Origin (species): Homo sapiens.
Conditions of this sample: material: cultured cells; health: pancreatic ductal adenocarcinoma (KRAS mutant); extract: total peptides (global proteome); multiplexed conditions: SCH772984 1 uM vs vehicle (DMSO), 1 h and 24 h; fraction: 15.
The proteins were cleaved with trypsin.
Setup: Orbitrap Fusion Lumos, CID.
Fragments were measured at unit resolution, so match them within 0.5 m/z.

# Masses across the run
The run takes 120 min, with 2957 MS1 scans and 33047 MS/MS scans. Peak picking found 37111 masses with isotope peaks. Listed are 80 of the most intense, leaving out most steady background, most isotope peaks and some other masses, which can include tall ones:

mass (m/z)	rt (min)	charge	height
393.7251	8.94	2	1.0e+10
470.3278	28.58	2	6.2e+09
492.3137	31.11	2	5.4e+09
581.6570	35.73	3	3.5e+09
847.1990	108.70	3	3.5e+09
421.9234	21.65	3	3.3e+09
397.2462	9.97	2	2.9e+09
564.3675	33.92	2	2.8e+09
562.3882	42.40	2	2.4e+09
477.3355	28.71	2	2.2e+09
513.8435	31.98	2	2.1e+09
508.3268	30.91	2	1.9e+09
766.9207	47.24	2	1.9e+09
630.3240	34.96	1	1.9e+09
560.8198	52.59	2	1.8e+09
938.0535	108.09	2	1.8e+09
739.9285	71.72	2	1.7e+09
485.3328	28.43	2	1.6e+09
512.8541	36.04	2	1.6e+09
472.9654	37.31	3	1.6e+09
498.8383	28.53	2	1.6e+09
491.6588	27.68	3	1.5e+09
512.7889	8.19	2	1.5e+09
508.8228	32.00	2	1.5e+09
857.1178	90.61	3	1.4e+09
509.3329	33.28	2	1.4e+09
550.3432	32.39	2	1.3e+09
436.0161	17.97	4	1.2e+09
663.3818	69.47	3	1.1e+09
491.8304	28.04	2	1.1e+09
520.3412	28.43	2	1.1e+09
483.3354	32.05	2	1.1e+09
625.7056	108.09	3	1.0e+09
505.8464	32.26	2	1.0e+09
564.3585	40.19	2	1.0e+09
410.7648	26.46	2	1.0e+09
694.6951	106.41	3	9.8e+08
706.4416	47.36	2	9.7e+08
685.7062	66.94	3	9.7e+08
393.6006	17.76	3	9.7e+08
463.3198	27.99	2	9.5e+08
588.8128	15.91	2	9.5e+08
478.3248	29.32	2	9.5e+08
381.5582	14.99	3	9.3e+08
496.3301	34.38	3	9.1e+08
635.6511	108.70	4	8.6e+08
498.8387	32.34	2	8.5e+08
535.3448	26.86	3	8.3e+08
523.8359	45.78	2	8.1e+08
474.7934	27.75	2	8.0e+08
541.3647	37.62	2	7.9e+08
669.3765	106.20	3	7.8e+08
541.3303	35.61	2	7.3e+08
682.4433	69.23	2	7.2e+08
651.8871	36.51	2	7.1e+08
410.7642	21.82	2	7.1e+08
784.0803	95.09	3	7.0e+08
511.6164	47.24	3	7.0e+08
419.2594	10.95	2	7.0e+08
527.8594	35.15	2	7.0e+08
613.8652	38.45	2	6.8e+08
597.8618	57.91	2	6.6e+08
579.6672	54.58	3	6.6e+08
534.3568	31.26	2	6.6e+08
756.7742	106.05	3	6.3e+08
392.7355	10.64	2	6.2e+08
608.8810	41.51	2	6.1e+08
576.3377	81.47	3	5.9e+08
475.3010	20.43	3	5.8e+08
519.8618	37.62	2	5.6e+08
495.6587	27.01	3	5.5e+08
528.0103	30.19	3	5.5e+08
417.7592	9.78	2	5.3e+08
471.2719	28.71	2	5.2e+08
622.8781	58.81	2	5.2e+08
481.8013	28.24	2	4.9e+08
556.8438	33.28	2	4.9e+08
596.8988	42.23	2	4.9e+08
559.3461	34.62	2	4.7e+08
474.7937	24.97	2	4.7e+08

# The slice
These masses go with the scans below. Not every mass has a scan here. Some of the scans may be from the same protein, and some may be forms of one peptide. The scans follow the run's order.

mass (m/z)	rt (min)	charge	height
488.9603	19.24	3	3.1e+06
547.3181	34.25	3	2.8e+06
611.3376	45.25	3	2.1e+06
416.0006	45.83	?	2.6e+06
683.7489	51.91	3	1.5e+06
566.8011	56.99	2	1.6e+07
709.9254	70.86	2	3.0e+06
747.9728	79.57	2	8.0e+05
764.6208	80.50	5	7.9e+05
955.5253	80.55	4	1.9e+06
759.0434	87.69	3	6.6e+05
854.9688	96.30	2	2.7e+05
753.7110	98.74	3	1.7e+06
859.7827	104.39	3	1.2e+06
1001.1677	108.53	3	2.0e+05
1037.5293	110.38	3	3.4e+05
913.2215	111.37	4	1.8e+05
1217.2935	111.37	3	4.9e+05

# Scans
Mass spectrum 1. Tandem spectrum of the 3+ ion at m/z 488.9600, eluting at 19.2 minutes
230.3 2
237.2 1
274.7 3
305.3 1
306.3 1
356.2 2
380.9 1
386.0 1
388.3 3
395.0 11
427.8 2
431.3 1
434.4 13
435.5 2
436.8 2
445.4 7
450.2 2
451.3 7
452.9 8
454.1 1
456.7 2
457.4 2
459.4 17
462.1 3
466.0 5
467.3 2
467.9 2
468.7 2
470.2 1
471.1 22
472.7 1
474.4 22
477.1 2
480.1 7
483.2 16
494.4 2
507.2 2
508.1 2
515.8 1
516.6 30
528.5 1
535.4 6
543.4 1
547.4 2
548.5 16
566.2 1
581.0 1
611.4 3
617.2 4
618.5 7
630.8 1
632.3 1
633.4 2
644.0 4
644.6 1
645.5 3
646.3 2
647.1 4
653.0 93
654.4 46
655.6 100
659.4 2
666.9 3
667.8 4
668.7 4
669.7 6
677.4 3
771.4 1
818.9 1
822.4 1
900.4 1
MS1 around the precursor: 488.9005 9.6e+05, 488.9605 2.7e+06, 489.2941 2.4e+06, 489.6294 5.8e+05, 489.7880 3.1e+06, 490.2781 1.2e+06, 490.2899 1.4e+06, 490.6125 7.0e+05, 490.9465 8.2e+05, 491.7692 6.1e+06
Assignments:
451.3 → y1 +K[+304.2071]
548.5 → y2 +P
274.7 → y2^2
677.4 → y3 +E
466.0 → y5^2 +PR
516.6 → y6^2 +T
535.4 → b2 +[+304.2071]-ET
395.0 → b4^2 +PR
459.4 → b5^2 +E
434.4 → b1 or y1-NH3
483.2 → p-H2O^3
Sequences that fit:
1. [+304.2071]-ETPREPK[+304.2071] | 0.98
Protein: Alpha-1,2-mannosyltransferase ALG9 (ALG9, Q9H6U8)

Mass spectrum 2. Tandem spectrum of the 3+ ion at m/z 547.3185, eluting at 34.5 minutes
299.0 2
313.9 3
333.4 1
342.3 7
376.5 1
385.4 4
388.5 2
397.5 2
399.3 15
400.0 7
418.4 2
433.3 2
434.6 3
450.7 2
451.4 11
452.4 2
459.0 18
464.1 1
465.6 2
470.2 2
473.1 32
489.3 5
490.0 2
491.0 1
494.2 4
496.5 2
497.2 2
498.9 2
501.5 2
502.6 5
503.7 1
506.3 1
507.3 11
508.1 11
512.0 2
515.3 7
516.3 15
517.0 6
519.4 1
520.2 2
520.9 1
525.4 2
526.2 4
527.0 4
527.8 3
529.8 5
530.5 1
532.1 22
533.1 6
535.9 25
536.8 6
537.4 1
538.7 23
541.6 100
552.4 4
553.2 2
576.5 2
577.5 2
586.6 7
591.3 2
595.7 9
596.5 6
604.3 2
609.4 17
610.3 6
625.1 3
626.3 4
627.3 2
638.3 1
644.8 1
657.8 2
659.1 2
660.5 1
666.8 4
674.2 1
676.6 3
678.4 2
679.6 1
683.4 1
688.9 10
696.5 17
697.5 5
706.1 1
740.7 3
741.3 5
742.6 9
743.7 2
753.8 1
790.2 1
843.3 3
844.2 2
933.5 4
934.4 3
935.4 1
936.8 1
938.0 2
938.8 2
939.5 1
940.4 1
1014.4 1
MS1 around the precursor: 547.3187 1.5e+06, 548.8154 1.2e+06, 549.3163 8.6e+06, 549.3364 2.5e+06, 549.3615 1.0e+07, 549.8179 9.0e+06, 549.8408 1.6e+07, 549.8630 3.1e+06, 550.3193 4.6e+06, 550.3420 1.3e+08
Assignments:
451.4 → y1 +K[+304.2071]
552.4 → y2 +T
609.4 → y3 +G
696.5 → y4 +S
508.1 → y7^2 +GNF
489.3 → b2 +[+304.2071]-AI
399.3 → b5^2 +HGN
473.1 → b6^2 +F
516.3 → b7^2 +S
595.7 → b9^2 +GT
678.4 → y4-H2O
507.3 → b7-H2O^2
535.9 → b8-H2O^2
541.6 → p-H2O^3
452.4 → y1 13C
610.3 → y3 13C
697.5 → y4 13C
Sequences that fit:
1. [+304.2071]-AIHGNFSGTK[+304.2071] | 0.99
Protein: Splicing factor 3B subunit 3 (SF3B3, Q15393)

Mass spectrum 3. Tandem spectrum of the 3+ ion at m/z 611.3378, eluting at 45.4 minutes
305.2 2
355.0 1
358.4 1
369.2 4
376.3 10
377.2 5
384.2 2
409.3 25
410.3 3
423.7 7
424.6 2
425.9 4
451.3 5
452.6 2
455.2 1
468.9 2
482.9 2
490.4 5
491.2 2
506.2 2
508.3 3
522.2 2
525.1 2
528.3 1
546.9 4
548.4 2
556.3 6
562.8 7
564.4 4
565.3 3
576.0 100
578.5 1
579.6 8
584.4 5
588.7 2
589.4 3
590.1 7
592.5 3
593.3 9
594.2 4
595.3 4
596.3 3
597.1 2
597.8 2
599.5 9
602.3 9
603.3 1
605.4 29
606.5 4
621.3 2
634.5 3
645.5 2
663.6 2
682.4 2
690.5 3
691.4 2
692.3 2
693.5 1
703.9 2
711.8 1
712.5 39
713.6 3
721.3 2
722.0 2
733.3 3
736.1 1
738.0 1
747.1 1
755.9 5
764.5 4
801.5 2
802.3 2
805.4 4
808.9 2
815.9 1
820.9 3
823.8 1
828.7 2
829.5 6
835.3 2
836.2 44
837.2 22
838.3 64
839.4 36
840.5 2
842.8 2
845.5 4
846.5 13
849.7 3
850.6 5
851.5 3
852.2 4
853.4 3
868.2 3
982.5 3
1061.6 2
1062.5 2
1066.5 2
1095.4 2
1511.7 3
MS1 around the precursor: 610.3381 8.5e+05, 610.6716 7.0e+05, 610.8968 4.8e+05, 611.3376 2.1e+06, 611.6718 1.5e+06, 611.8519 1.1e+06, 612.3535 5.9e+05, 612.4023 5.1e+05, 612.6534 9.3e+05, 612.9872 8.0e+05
Assignments:
409.3 → y3 +SFR
621.3 → y5 +PD
982.5 → y8 +NC[+57.0215]S
1095.4 → y9 +L
548.4 → y9^2
850.6 → b2 +[+304.2071]-K[+304.2071]L
712.5 → b7^2
755.9 → b8^2 +S
829.5 → b9^2 +F
305.2 → y2-NH3
605.4 → p-H2O^3
410.3 → y3 13C
851.5 → b2 13C
Sequences that fit:
1. [+304.2071]-K[+304.2071]LNC[+57.0215]SPDSFR | 0.99
Protein: Protein transport protein Sec24B (SEC24B, O95487)

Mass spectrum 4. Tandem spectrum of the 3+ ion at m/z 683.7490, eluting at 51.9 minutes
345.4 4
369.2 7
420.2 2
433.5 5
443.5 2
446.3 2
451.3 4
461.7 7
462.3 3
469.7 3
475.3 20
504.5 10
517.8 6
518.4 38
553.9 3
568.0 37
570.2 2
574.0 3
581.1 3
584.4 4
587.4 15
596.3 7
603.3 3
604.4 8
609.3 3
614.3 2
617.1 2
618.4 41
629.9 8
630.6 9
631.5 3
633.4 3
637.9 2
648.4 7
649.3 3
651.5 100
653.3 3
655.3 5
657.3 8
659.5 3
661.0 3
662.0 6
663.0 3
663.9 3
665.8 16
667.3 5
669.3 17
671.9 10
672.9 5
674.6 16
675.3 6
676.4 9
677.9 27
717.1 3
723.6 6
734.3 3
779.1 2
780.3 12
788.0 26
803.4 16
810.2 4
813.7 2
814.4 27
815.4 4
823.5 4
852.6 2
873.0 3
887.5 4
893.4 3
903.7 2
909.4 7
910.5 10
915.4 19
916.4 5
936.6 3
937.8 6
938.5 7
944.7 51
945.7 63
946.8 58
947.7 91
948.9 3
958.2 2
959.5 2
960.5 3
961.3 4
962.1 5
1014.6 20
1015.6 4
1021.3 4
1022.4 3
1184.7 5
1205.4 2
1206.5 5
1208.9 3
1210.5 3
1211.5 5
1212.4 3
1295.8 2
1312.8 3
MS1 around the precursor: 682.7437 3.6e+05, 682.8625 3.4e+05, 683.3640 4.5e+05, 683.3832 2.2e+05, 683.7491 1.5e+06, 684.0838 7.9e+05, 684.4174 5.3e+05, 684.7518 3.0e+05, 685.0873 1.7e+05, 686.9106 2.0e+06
Assignments:
475.3 → y4
604.4 → y5 +E
814.4 → y7 +PI
915.4 → y8 +T
1014.6 → y9 +V
1184.7 → y11 +GI
1312.8 → y12 +Q
657.3 → y12^2
518.4 → b4^2
568.0 → b5^2 +V
618.4 → b6^2 +T
788.0 → b9^2 +PIE
587.4 → y5-NH3
677.9 → p-H2O^3
815.4 → y7 13C
916.4 → y8 13C
1015.6 → y9 13C
Sequences that fit:
1. [+304.2071]-K[+304.2071]QGIVTPIEAQTR | 0.99
Protein: RNA-binding protein 10 (RBM10, P98175)

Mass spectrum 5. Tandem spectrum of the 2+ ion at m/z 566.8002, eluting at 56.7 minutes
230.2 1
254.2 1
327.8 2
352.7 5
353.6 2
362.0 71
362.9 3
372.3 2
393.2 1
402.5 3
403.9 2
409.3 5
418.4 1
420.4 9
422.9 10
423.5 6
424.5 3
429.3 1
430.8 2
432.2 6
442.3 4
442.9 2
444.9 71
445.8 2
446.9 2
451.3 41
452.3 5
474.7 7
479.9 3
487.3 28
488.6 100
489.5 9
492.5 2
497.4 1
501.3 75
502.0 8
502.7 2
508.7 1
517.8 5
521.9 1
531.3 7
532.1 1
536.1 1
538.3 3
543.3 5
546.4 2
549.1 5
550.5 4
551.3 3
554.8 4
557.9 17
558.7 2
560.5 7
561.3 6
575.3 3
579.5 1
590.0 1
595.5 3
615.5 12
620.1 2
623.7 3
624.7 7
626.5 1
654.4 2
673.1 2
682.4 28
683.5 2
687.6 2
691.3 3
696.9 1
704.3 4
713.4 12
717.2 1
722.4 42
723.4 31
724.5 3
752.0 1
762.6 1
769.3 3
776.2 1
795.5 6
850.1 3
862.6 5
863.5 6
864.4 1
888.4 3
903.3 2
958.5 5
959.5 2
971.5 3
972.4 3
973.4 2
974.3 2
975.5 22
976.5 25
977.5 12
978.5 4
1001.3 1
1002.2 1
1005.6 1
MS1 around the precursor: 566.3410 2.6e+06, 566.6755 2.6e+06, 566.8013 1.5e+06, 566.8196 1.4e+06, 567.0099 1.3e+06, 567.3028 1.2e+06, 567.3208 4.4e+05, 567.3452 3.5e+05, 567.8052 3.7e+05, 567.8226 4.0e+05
Assignments: none
Sequences that fit: no confident match

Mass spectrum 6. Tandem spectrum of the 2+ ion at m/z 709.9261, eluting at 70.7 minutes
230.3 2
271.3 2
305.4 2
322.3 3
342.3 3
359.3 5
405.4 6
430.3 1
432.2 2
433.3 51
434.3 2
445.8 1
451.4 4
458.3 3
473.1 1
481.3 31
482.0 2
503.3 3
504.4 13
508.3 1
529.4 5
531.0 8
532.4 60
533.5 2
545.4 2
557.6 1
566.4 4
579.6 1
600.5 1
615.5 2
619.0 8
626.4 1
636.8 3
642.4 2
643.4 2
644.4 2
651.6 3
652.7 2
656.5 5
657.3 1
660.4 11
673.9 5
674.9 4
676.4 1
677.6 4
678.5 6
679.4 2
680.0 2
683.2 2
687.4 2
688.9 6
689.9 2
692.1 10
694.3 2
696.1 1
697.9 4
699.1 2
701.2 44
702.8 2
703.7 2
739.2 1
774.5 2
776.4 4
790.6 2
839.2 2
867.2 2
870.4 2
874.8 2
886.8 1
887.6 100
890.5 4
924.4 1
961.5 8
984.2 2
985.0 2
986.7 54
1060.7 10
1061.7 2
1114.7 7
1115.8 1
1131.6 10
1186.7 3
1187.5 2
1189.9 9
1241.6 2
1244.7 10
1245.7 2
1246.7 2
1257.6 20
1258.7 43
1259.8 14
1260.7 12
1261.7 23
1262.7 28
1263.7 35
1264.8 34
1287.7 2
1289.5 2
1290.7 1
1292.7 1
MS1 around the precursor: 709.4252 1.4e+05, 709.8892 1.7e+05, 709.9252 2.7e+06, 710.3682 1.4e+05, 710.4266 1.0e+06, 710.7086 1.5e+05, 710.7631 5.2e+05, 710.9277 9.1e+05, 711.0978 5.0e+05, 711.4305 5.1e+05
Assignments:
359.3 → y3 +ALR
458.3 → y4 +V
529.4 → y5 +A
643.4 → y6 +N
322.3 → y6^2
790.6 → y7 +F
887.6 → y8 +P
986.7 → y9 +V
433.3 → b1 +[+304.2071]-Q
532.4 → b2 +V
776.4 → b4 +PF
890.5 → b5 +N
961.5 → b6 +A
1060.7 → b7 +V
1131.6 → b8 +A
1244.7 → b9 +L
342.3 → y3-NH3
1114.7 → b8-NH3
405.4 → a1
504.4 → a2
701.2 → p-H2O^2
434.3 → b1 13C
533.5 → b2 13C
1061.7 → b7 13C
1115.8 → b8-NH3 13C
1245.7 → b9 13C
Sequences that fit:
1. [+304.2071]-QVPFNAVALR | 0.99
Protein: Polynucleotide 5'-hydroxyl-kinase NOL9 (NOL9, Q5SY16)

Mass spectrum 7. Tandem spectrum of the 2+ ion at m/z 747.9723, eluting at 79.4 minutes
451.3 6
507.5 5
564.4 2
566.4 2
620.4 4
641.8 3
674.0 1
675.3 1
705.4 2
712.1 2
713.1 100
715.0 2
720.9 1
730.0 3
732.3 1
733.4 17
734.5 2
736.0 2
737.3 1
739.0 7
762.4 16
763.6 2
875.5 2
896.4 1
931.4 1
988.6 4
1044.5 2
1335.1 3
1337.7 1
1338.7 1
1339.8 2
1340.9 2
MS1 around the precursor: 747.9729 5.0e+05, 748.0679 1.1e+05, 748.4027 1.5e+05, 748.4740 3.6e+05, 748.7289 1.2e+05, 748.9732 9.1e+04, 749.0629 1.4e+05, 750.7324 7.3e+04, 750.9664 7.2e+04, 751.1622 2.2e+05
Assignments:
451.3 → y1 +K[+304.2071]
564.4 → y2 +I
762.4 → y4 +PT
875.5 → y5 +I
988.6 → y6 +L
620.4 → b3 +[+304.2071]-SDL
733.4 → b4 +I
739.0 → p-H2O^2
734.5 → b4 13C
763.6 → y4 13C
Sequences that fit:
1. [+304.2071]-SDLIPTIK[+304.2071] | 0.98
Protein: DNA replication complex GINS protein PSF1 (GINS1, Q14691)

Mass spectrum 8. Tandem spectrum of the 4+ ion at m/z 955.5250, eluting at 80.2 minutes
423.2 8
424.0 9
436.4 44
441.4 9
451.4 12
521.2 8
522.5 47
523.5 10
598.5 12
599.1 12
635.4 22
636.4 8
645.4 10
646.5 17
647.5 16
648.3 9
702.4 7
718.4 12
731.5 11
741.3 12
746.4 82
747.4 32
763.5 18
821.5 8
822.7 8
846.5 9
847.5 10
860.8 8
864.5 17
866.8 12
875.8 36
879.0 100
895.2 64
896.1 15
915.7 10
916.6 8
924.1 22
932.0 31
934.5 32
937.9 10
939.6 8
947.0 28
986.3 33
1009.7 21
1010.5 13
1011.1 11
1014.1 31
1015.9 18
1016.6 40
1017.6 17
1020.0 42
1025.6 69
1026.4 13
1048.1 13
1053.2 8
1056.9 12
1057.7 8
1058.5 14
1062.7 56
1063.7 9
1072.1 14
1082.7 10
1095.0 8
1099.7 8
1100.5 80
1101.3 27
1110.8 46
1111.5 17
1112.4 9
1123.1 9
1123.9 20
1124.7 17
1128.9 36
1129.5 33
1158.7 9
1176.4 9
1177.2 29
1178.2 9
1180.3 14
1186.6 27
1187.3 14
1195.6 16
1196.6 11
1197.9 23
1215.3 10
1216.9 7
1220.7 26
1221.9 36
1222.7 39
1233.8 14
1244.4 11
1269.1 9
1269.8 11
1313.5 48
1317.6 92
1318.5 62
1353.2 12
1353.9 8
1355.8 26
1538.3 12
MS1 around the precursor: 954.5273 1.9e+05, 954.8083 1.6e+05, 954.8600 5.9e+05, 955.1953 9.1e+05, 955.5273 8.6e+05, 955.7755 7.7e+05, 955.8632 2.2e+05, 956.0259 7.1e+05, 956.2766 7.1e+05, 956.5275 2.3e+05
Assignments:
451.4 → y1 +K[+304.2071]
522.5 → y2 +A
635.4 → y3 +I
763.5 → y4 +Q
864.5 → y5 +T
895.2 → y13^2
1111.5 → y14^2 +K[+304.2071]
1269.1 → y17^2 +AIM
1317.6 → y18^2 +P
1025.6 → y22^3
1128.9 → y25^3 +PNV
436.4 → b1 +[+304.2071]-M
746.4 → b4 +PNV
1186.6 → b8
1244.4 → b17^2
875.8 → b18^3 +H
932.0 → b20^3 +PA
986.3 → b21^3 +Y
1020.0 → b22^3 +T
1062.7 → b23^3 +Q
1009.7 → y6-H2O
939.6 → b6-H2O
523.5 → y2 13C
636.4 → y3 13C
747.4 → b4 13C
Sequences that fit:
1. [+304.2071]-MPNVPNTQPAIMK[+304.2071]PTEEHPAYTQIAK[+304.2071] | 0.99
Protein: Secretory carrier-associated membrane protein 1 (SCAMP1, O15126)

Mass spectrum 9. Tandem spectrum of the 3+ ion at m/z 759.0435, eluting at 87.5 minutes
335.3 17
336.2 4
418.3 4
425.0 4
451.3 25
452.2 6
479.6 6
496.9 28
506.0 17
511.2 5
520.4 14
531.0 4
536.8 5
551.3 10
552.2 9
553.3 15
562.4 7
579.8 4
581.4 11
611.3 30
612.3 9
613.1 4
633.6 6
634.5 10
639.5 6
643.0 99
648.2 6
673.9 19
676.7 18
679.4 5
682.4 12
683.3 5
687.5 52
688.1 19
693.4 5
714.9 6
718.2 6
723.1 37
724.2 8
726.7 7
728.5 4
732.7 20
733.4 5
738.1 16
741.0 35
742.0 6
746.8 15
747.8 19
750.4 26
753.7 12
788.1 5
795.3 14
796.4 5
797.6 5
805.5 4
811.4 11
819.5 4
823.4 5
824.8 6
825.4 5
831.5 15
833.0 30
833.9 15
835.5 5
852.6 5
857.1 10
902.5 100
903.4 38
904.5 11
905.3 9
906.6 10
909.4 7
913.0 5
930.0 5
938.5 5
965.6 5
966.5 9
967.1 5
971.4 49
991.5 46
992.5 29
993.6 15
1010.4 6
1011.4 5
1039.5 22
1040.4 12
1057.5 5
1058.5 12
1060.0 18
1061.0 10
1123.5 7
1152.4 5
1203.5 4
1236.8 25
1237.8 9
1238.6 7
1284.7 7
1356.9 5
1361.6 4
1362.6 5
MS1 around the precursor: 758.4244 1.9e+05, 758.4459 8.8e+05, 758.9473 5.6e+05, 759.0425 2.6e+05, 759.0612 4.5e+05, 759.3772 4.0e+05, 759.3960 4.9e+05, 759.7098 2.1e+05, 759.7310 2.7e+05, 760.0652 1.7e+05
Assignments:
451.3 → y1 +K[+304.2071]
611.3 → y2 +C[+57.0215]
682.4 → y3 +A
811.4 → y4 +E
536.8 → y6^2 +NM[+15.9949]
1284.7 → y8 +PD
643.0 → y8^2
723.1 → y9^2 +C[+57.0215]
418.3 → b1 +[+304.2071]-L
831.5 → b4 +WNL
991.5 → b5 +C[+57.0215]
1203.5 → b7 +PD
732.7 → b9^2 +NM[+15.9949]
833.0 → b11^2 +EA
913.0 → b12^2 +C[+57.0215]
452.2 → y1 13C
612.3 → y2 13C
683.3 → y3 13C
992.5 → b5 13C
Sequences that fit:
1. [+304.2071]-LWNLC[+57.0215]PDNM[+15.9949]EAC[+57.0215]K[+304.2071] | 0.99
Protein: THO complex subunit 1 (THOC1, Q96FV9)

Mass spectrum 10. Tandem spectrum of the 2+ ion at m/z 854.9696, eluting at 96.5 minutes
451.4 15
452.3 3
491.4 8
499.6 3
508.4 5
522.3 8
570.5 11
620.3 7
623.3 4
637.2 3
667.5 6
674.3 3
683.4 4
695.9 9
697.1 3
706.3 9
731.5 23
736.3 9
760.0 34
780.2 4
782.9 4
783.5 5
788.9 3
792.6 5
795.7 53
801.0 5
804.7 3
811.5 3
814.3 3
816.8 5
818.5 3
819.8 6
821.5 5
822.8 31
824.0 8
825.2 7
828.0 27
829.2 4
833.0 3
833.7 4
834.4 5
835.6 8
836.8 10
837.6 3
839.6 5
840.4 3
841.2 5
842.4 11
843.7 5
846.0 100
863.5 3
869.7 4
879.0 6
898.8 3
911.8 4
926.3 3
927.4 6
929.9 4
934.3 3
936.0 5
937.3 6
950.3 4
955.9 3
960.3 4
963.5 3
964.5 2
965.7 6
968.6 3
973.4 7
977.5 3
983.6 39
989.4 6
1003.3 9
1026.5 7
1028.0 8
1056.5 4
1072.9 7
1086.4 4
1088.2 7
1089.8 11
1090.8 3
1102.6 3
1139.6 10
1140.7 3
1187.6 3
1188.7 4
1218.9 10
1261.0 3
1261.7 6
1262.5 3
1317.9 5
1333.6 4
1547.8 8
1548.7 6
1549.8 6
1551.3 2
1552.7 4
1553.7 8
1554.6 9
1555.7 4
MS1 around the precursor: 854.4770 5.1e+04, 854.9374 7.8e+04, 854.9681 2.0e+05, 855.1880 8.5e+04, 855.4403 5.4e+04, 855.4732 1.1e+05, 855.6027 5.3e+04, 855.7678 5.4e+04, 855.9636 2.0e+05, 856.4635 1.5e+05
Assignments:
570.5 → y5
869.7 → y8 +SVL
1089.8 → y10 +YG
1218.9 → y11 +E
491.4 → b1 +[+304.2071]-W
620.3 → b2 +E
783.5 → b3 +Y
1139.6 → b7
822.8 → b4-H2O
846.0 → p-H2O^2
824.0 → b4-H2O 13C
1090.8 → y10 13C
1140.7 → b7 13C
Sequences that fit:
1. [+304.2071]-WEYGSVLPNALR | 0.60
Protein: DNA replication complex GINS protein PSF1 (GINS1, Q14691), if the peptide is right

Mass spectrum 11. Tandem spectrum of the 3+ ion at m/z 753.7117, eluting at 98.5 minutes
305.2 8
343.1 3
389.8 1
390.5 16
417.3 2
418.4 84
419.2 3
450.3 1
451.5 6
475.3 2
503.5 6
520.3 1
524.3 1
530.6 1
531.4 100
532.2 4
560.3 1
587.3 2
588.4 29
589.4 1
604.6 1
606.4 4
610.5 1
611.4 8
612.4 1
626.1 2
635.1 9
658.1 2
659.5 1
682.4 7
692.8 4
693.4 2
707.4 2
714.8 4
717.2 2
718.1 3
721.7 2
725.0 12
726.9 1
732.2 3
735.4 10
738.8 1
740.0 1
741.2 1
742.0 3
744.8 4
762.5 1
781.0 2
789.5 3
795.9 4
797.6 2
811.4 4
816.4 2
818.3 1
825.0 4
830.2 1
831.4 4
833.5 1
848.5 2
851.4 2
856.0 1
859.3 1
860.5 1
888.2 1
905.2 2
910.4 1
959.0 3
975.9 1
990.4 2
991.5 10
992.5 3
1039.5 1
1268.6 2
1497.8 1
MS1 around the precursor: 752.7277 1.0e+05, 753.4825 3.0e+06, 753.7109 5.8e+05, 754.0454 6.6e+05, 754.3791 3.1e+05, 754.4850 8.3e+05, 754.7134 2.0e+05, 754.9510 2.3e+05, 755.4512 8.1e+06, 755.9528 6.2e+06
Against scan 9, the neutral mass is about 16.00 Da lighter. Shared peaks include scan 9's b1, b4, b5, y1, y2, y3 and y4. Moved by the same mass, divided by the ion's charge: that scan's b9^2 to 725.0, b11^2 to 825.0, b12^2 to 905.2, y8 to 1268.6, y8^2 to 635.1.
Assignments:
451.5 → y1 +K[+304.2071]
611.4 → y2 +C[+57.0215]
682.4 → y3 +A
811.4 → y4 +E
1268.6 → y8
635.1 → y8^2
714.8 → y9^2 +C[+57.0215]
418.4 → b1 +[+304.2071]-L
831.4 → b4 +WNL
991.5 → b5 +C[+57.0215]
725.0 → b9^2
789.5 → b10^2 +E
825.0 → b11^2 +A
905.2 → b12^2 +C[+57.0215]
390.5 → a1
419.2 → b1 13C
612.4 → y2 13C
992.5 → b5 13C
Sequences that fit:
1. [+304.2071]-LWNLC[+57.0215]PDNMEAC[+57.0215]K[+304.2071] | 0.99
Protein: THO complex subunit 1 (THOC1, Q96FV9)

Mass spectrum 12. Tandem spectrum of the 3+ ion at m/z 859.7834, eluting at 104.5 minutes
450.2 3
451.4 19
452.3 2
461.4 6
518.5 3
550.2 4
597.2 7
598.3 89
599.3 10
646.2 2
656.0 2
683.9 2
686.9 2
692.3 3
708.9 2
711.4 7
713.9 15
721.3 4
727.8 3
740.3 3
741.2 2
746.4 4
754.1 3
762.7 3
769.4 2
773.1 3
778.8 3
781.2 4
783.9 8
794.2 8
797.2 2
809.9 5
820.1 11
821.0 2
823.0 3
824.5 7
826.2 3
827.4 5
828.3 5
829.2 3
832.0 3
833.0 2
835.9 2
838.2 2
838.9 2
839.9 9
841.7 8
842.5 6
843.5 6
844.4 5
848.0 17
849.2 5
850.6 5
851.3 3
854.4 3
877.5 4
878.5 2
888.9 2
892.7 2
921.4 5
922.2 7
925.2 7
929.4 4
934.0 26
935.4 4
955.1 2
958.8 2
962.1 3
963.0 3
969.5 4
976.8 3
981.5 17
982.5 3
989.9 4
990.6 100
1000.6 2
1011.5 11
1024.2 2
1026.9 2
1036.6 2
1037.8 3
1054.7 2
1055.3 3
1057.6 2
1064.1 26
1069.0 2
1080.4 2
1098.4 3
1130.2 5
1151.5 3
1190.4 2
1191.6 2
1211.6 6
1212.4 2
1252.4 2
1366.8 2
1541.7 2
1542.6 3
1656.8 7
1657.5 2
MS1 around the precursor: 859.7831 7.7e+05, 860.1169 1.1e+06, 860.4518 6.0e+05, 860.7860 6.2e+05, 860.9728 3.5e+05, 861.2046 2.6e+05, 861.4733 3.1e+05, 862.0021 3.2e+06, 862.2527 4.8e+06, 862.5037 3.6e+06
Assignments:
451.4 → y1 +K[+304.2071]
598.3 → y2 +F
711.4 → y3 +I
824.5 → y4 +L
1036.6 → y6 +DP
1151.5 → y7 +D
1366.8 → y9 +NT
683.9 → y9^2
783.9 → y11^2 +SL
1011.5 → b6
1098.4 → b7 +S
1211.6 → b8 +L
713.9 → b10^2 +NT
1541.7 → b11 +D
1656.8 → b12 +D
934.0 → b14^2 +PL
990.6 → b15^2 +I
1064.1 → b16^2 +F
820.1 → b12-H2O^2
981.5 → b15-H2O^2
452.3 → y1 13C
599.3 → y2 13C
1212.4 → b8 13C
1542.6 → b11 13C
Sequences that fit:
1. [+304.2071]-N[+0.9840]DQANYSLNTDDPLIFK[+304.2071] | 0.80
2. [+304.2071]-NDQAN[+0.9840]YSLNTDDPLIFK[+304.2071] | 0.15
Protein: Adenosine deaminase (ADA, P00813)

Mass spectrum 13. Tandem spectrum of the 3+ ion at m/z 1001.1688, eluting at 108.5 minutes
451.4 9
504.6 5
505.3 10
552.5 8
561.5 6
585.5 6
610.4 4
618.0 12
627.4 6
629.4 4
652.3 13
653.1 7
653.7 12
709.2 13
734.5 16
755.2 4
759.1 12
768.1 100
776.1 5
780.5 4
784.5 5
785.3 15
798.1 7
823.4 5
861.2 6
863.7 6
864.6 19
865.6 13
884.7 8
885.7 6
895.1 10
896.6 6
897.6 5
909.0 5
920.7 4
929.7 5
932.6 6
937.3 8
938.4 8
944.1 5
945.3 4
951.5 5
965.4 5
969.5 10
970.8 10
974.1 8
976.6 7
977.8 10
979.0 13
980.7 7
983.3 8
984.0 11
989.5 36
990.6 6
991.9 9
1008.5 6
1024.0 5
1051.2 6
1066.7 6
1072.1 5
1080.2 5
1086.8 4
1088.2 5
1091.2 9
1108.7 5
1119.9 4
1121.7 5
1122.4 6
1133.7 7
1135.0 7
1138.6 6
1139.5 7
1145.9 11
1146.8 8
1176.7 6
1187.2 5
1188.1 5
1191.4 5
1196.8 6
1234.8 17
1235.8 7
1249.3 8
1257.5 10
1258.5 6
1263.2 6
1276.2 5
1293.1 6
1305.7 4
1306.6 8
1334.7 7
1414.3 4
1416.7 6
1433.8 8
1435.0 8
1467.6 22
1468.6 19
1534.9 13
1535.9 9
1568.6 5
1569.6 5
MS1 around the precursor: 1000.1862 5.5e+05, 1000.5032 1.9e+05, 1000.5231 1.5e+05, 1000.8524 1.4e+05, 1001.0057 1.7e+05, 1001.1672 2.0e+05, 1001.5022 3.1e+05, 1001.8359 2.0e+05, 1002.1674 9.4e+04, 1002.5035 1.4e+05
Assignments:
505.3 → y4
652.3 → y5 +F
709.2 → y6 +G
1257.5 → y10
1467.6 → y12 +PI
734.5 → y12^2
1568.6 → y13 +T
785.3 → y13^2
1008.5 → b7
1121.7 → b8 +L
1234.8 → b9 +L
618.0 → b9^2
1305.7 → b10 +A
1433.8 → b11 +Q
1534.9 → b12 +T
768.1 → b12^2
759.1 → b12-H2O^2
1235.8 → b9 13C
1258.5 → y10 13C
1468.6 → y12 13C
1535.9 → b12 13C
1569.6 → y13 13C
Sequences that fit:
1. [+304.2071]-GYTN[+0.9840]GPILLAQTPIC[+57.0215]DC[+57.0215]LGFGIC[+57.0215]R | 0.75
Protein: Polynucleotide 5'-hydroxyl-kinase NOL9 (NOL9, Q5SY16), if the peptide is right

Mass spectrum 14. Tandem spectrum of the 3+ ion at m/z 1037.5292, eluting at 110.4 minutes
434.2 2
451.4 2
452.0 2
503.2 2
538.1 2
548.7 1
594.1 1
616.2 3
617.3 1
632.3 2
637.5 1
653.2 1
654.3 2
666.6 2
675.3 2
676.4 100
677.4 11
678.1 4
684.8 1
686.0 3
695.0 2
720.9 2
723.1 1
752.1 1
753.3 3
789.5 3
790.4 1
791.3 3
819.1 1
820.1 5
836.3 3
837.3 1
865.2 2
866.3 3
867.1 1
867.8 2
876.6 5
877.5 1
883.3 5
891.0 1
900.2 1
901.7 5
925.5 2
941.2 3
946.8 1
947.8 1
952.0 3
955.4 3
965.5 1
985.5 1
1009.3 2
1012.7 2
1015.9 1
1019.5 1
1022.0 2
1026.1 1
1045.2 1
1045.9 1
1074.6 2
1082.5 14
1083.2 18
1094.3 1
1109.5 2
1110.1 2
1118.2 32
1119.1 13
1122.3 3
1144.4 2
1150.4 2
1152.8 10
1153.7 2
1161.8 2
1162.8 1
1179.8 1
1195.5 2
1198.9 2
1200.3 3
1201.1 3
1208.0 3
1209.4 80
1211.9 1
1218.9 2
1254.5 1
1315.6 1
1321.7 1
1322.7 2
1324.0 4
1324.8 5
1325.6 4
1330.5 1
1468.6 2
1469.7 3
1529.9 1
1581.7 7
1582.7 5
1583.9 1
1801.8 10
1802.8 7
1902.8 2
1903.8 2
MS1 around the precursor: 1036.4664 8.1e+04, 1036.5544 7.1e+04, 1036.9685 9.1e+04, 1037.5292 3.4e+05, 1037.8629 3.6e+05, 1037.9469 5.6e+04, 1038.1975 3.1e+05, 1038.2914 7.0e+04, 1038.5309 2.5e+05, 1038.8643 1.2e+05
Assignments:
451.4 → y1 +K[+304.2071]
676.4 → y3 +PQ
789.5 → y4 +I
876.6 → y5 +S
1468.6 → b10
1581.7 → b11 +L
791.3 → b11^2
820.1 → b12^2 +G
1801.8 → b13 +Y
1902.8 → b14 +T
952.0 → b14^2
1082.5 → b16^2 +NF
1118.2 → b17^2 +A
1152.8 → b18-H2O^2
1209.4 → b19-H2O^2
677.4 → y3 13C
790.4 → y4 13C
877.5 → y5 13C
1582.7 → b11 13C
1802.8 → b13 13C
1903.8 → b14 13C
Sequences that fit:
1. [+304.2071]-GC[+57.0215]DNNFIEDVLGYTNFASIPQK[+304.2071] | 0.99
Protein: Protein transport protein Sec24B (SEC24B, O95487)

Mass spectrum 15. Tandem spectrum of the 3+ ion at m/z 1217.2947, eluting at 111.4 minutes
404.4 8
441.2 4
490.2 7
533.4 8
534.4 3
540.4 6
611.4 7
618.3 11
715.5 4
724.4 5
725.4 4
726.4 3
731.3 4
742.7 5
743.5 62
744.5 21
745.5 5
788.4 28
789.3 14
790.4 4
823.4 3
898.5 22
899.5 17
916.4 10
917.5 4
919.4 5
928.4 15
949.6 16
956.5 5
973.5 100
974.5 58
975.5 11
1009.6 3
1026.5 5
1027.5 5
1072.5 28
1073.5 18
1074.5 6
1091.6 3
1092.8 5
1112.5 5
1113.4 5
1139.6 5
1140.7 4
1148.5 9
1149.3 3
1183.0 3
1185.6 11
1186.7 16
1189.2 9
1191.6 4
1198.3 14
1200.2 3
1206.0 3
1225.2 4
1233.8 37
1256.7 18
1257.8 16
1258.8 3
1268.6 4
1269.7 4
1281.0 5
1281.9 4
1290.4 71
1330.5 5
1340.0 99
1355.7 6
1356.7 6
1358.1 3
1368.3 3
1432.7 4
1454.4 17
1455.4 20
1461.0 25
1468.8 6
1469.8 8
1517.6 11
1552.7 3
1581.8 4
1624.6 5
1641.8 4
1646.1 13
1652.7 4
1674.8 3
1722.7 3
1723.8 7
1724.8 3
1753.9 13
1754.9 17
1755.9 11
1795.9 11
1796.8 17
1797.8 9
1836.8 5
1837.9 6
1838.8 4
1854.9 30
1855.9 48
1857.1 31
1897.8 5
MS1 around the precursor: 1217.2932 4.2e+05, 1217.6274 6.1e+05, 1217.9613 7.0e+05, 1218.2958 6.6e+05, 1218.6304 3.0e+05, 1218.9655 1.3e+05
Assignments:
490.2 → y4
618.3 → y5 +Q
731.3 → y6 +L
788.4 → y7 +G
916.4 → y8 +Q
973.5 → y9 +G
1072.5 → y10 +V
1185.6 → y11 +L
1256.7 → y12 +A
1355.7 → y13 +V
1795.9 → y17
898.5 → y17^2
1091.6 → y21^2
1191.6 → y23^2 +AE
1454.4 → y27^2
533.4 → b2 +[+304.2071]-VE
743.5 → b4 +PI
1026.5 → b6 +PW
1268.6 → b8 +NQ
1468.8 → b10 +AE
1753.9 → b13 +GDL
1854.9 → b14 +T
1148.5 → b18^2
956.5 → y9-NH3
715.5 → a4
534.4 → b2 13C
744.5 → b4 13C
789.3 → y7 13C
917.5 → y8 13C
974.5 → y9 13C
1073.5 → y10 13C
1257.8 → y12 13C
1269.7 → b8 13C
1754.9 → b13 13C
Sequences that fit:
1. [+304.2071]-VEPIPWNQAEGDLTPDEVVALVGQGLQEGER | 0.99
Protein: Adenosine deaminase (ADA, P00813)

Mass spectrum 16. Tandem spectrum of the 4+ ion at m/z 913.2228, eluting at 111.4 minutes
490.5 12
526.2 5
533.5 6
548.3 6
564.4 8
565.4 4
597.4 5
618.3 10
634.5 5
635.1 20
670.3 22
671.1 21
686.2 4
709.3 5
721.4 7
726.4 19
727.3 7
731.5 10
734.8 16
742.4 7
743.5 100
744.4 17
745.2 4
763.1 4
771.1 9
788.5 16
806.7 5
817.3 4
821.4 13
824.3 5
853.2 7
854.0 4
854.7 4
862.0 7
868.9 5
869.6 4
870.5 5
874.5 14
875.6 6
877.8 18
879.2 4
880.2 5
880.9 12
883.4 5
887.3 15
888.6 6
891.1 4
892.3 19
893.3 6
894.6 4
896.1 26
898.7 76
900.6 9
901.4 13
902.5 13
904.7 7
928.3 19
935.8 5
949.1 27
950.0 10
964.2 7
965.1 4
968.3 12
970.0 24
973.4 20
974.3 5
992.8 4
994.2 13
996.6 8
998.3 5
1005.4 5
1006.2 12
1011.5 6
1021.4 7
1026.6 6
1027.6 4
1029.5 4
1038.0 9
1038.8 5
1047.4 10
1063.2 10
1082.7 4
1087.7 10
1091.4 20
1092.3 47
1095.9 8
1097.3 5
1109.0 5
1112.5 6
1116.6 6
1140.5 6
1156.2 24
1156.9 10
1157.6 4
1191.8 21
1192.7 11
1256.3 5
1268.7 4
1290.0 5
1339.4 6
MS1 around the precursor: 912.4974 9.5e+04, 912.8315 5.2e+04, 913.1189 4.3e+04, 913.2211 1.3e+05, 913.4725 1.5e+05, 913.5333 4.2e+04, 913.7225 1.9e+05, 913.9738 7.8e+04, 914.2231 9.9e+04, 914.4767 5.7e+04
The same neutral mass as scan 15, at another charge and at about the same time. Shared peaks include that scan's y4, y5, y6, y7, y9, y17^2, y21^2 and y23^2.
Assignments:
490.5 → y4
618.3 → y5 +Q
731.5 → y6 +L
788.5 → y7 +G
973.4 → y9 +GQ
898.7 → y17^2
949.1 → y18^2 +T
1063.2 → y20^2 +DL
1091.4 → y21^2 +G
1156.2 → y22^2 +E
1191.8 → y23^2 +A
743.5 → b4
1026.6 → b6 +PW
1268.7 → b8 +NQ
744.4 → b4 13C
974.3 → y9 13C
1027.6 → b6 13C
Sequences that fit:
1. [+304.2071]-VEPIPWNQAEGDLTPDEVVALVGQGLQEGER | 0.99
Protein: Adenosine deaminase (ADA, P00813)

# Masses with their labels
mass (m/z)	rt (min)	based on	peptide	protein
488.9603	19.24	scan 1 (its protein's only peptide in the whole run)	[+304.2071]-ETPREPK[+304.2071]	ALG9 (rests on one peptide)
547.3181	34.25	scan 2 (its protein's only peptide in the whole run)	[+304.2071]-AIHGNFSGTK[+304.2071]	SF3B3 (rests on one peptide)
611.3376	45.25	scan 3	[+304.2071]-K[+304.2071]LNC[+57.0215]SPDSFR	SEC24B
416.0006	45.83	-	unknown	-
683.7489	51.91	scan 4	[+304.2071]-K[+304.2071]QGIVTPIEAQTR	RBM10
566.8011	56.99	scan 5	unknown	-
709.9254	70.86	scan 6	[+304.2071]-QVPFNAVALR	NOL9
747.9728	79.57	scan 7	[+304.2071]-SDLIPTIK[+304.2071]	GINS1
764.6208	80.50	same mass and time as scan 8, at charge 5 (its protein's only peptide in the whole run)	[+304.2071]-MPNVPNTQPAIMK[+304.2071]PTEEHPAYTQIAK[+304.2071]	SCAMP1 (rests on one peptide)
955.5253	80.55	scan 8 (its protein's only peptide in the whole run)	[+304.2071]-MPNVPNTQPAIMK[+304.2071]PTEEHPAYTQIAK[+304.2071]	SCAMP1 (rests on one peptide)
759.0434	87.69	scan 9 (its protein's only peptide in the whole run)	[+304.2071]-LWNLC[+57.0215]PDNM[+15.9949]EAC[+57.0215]K[+304.2071]	THOC1 (rests on one peptide)
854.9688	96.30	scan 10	[+304.2071]-WEYGSVLPNALR (uncertain)	GINS1, if the peptide is right
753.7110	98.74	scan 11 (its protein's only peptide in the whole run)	[+304.2071]-LWNLC[+57.0215]PDNMEAC[+57.0215]K[+304.2071]	THOC1 (rests on one peptide)
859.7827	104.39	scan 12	[+304.2071]-N[+0.9840]DQANYSLNTDDPLIFK[+304.2071] (site uncertain)	ADA
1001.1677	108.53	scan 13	[+304.2071]-GYTN[+0.9840]GPILLAQTPIC[+57.0215]DC[+57.0215]LGFGIC[+57.0215]R (uncertain)	NOL9, if the peptide is right
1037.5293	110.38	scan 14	[+304.2071]-GC[+57.0215]DNNFIEDVLGYTNFASIPQK[+304.2071]	SEC24B
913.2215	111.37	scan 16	[+304.2071]-VEPIPWNQAEGDLTPDEVVALVGQGLQEGER	ADA
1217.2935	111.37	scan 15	[+304.2071]-VEPIPWNQAEGDLTPDEVVALVGQGLQEGER	ADA

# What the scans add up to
- Scans 3 and 14: 2 peptides of Protein transport protein Sec24B (SEC24B, O95487). These scans cover residues 552-561 and 1174-1195 of its 1268 residues.
- Scans 12, 15 and 16: 2 peptides of Adenosine deaminase (ADA, P00813). These scans cover residues 112-142 and 285-301 of its 363 residues.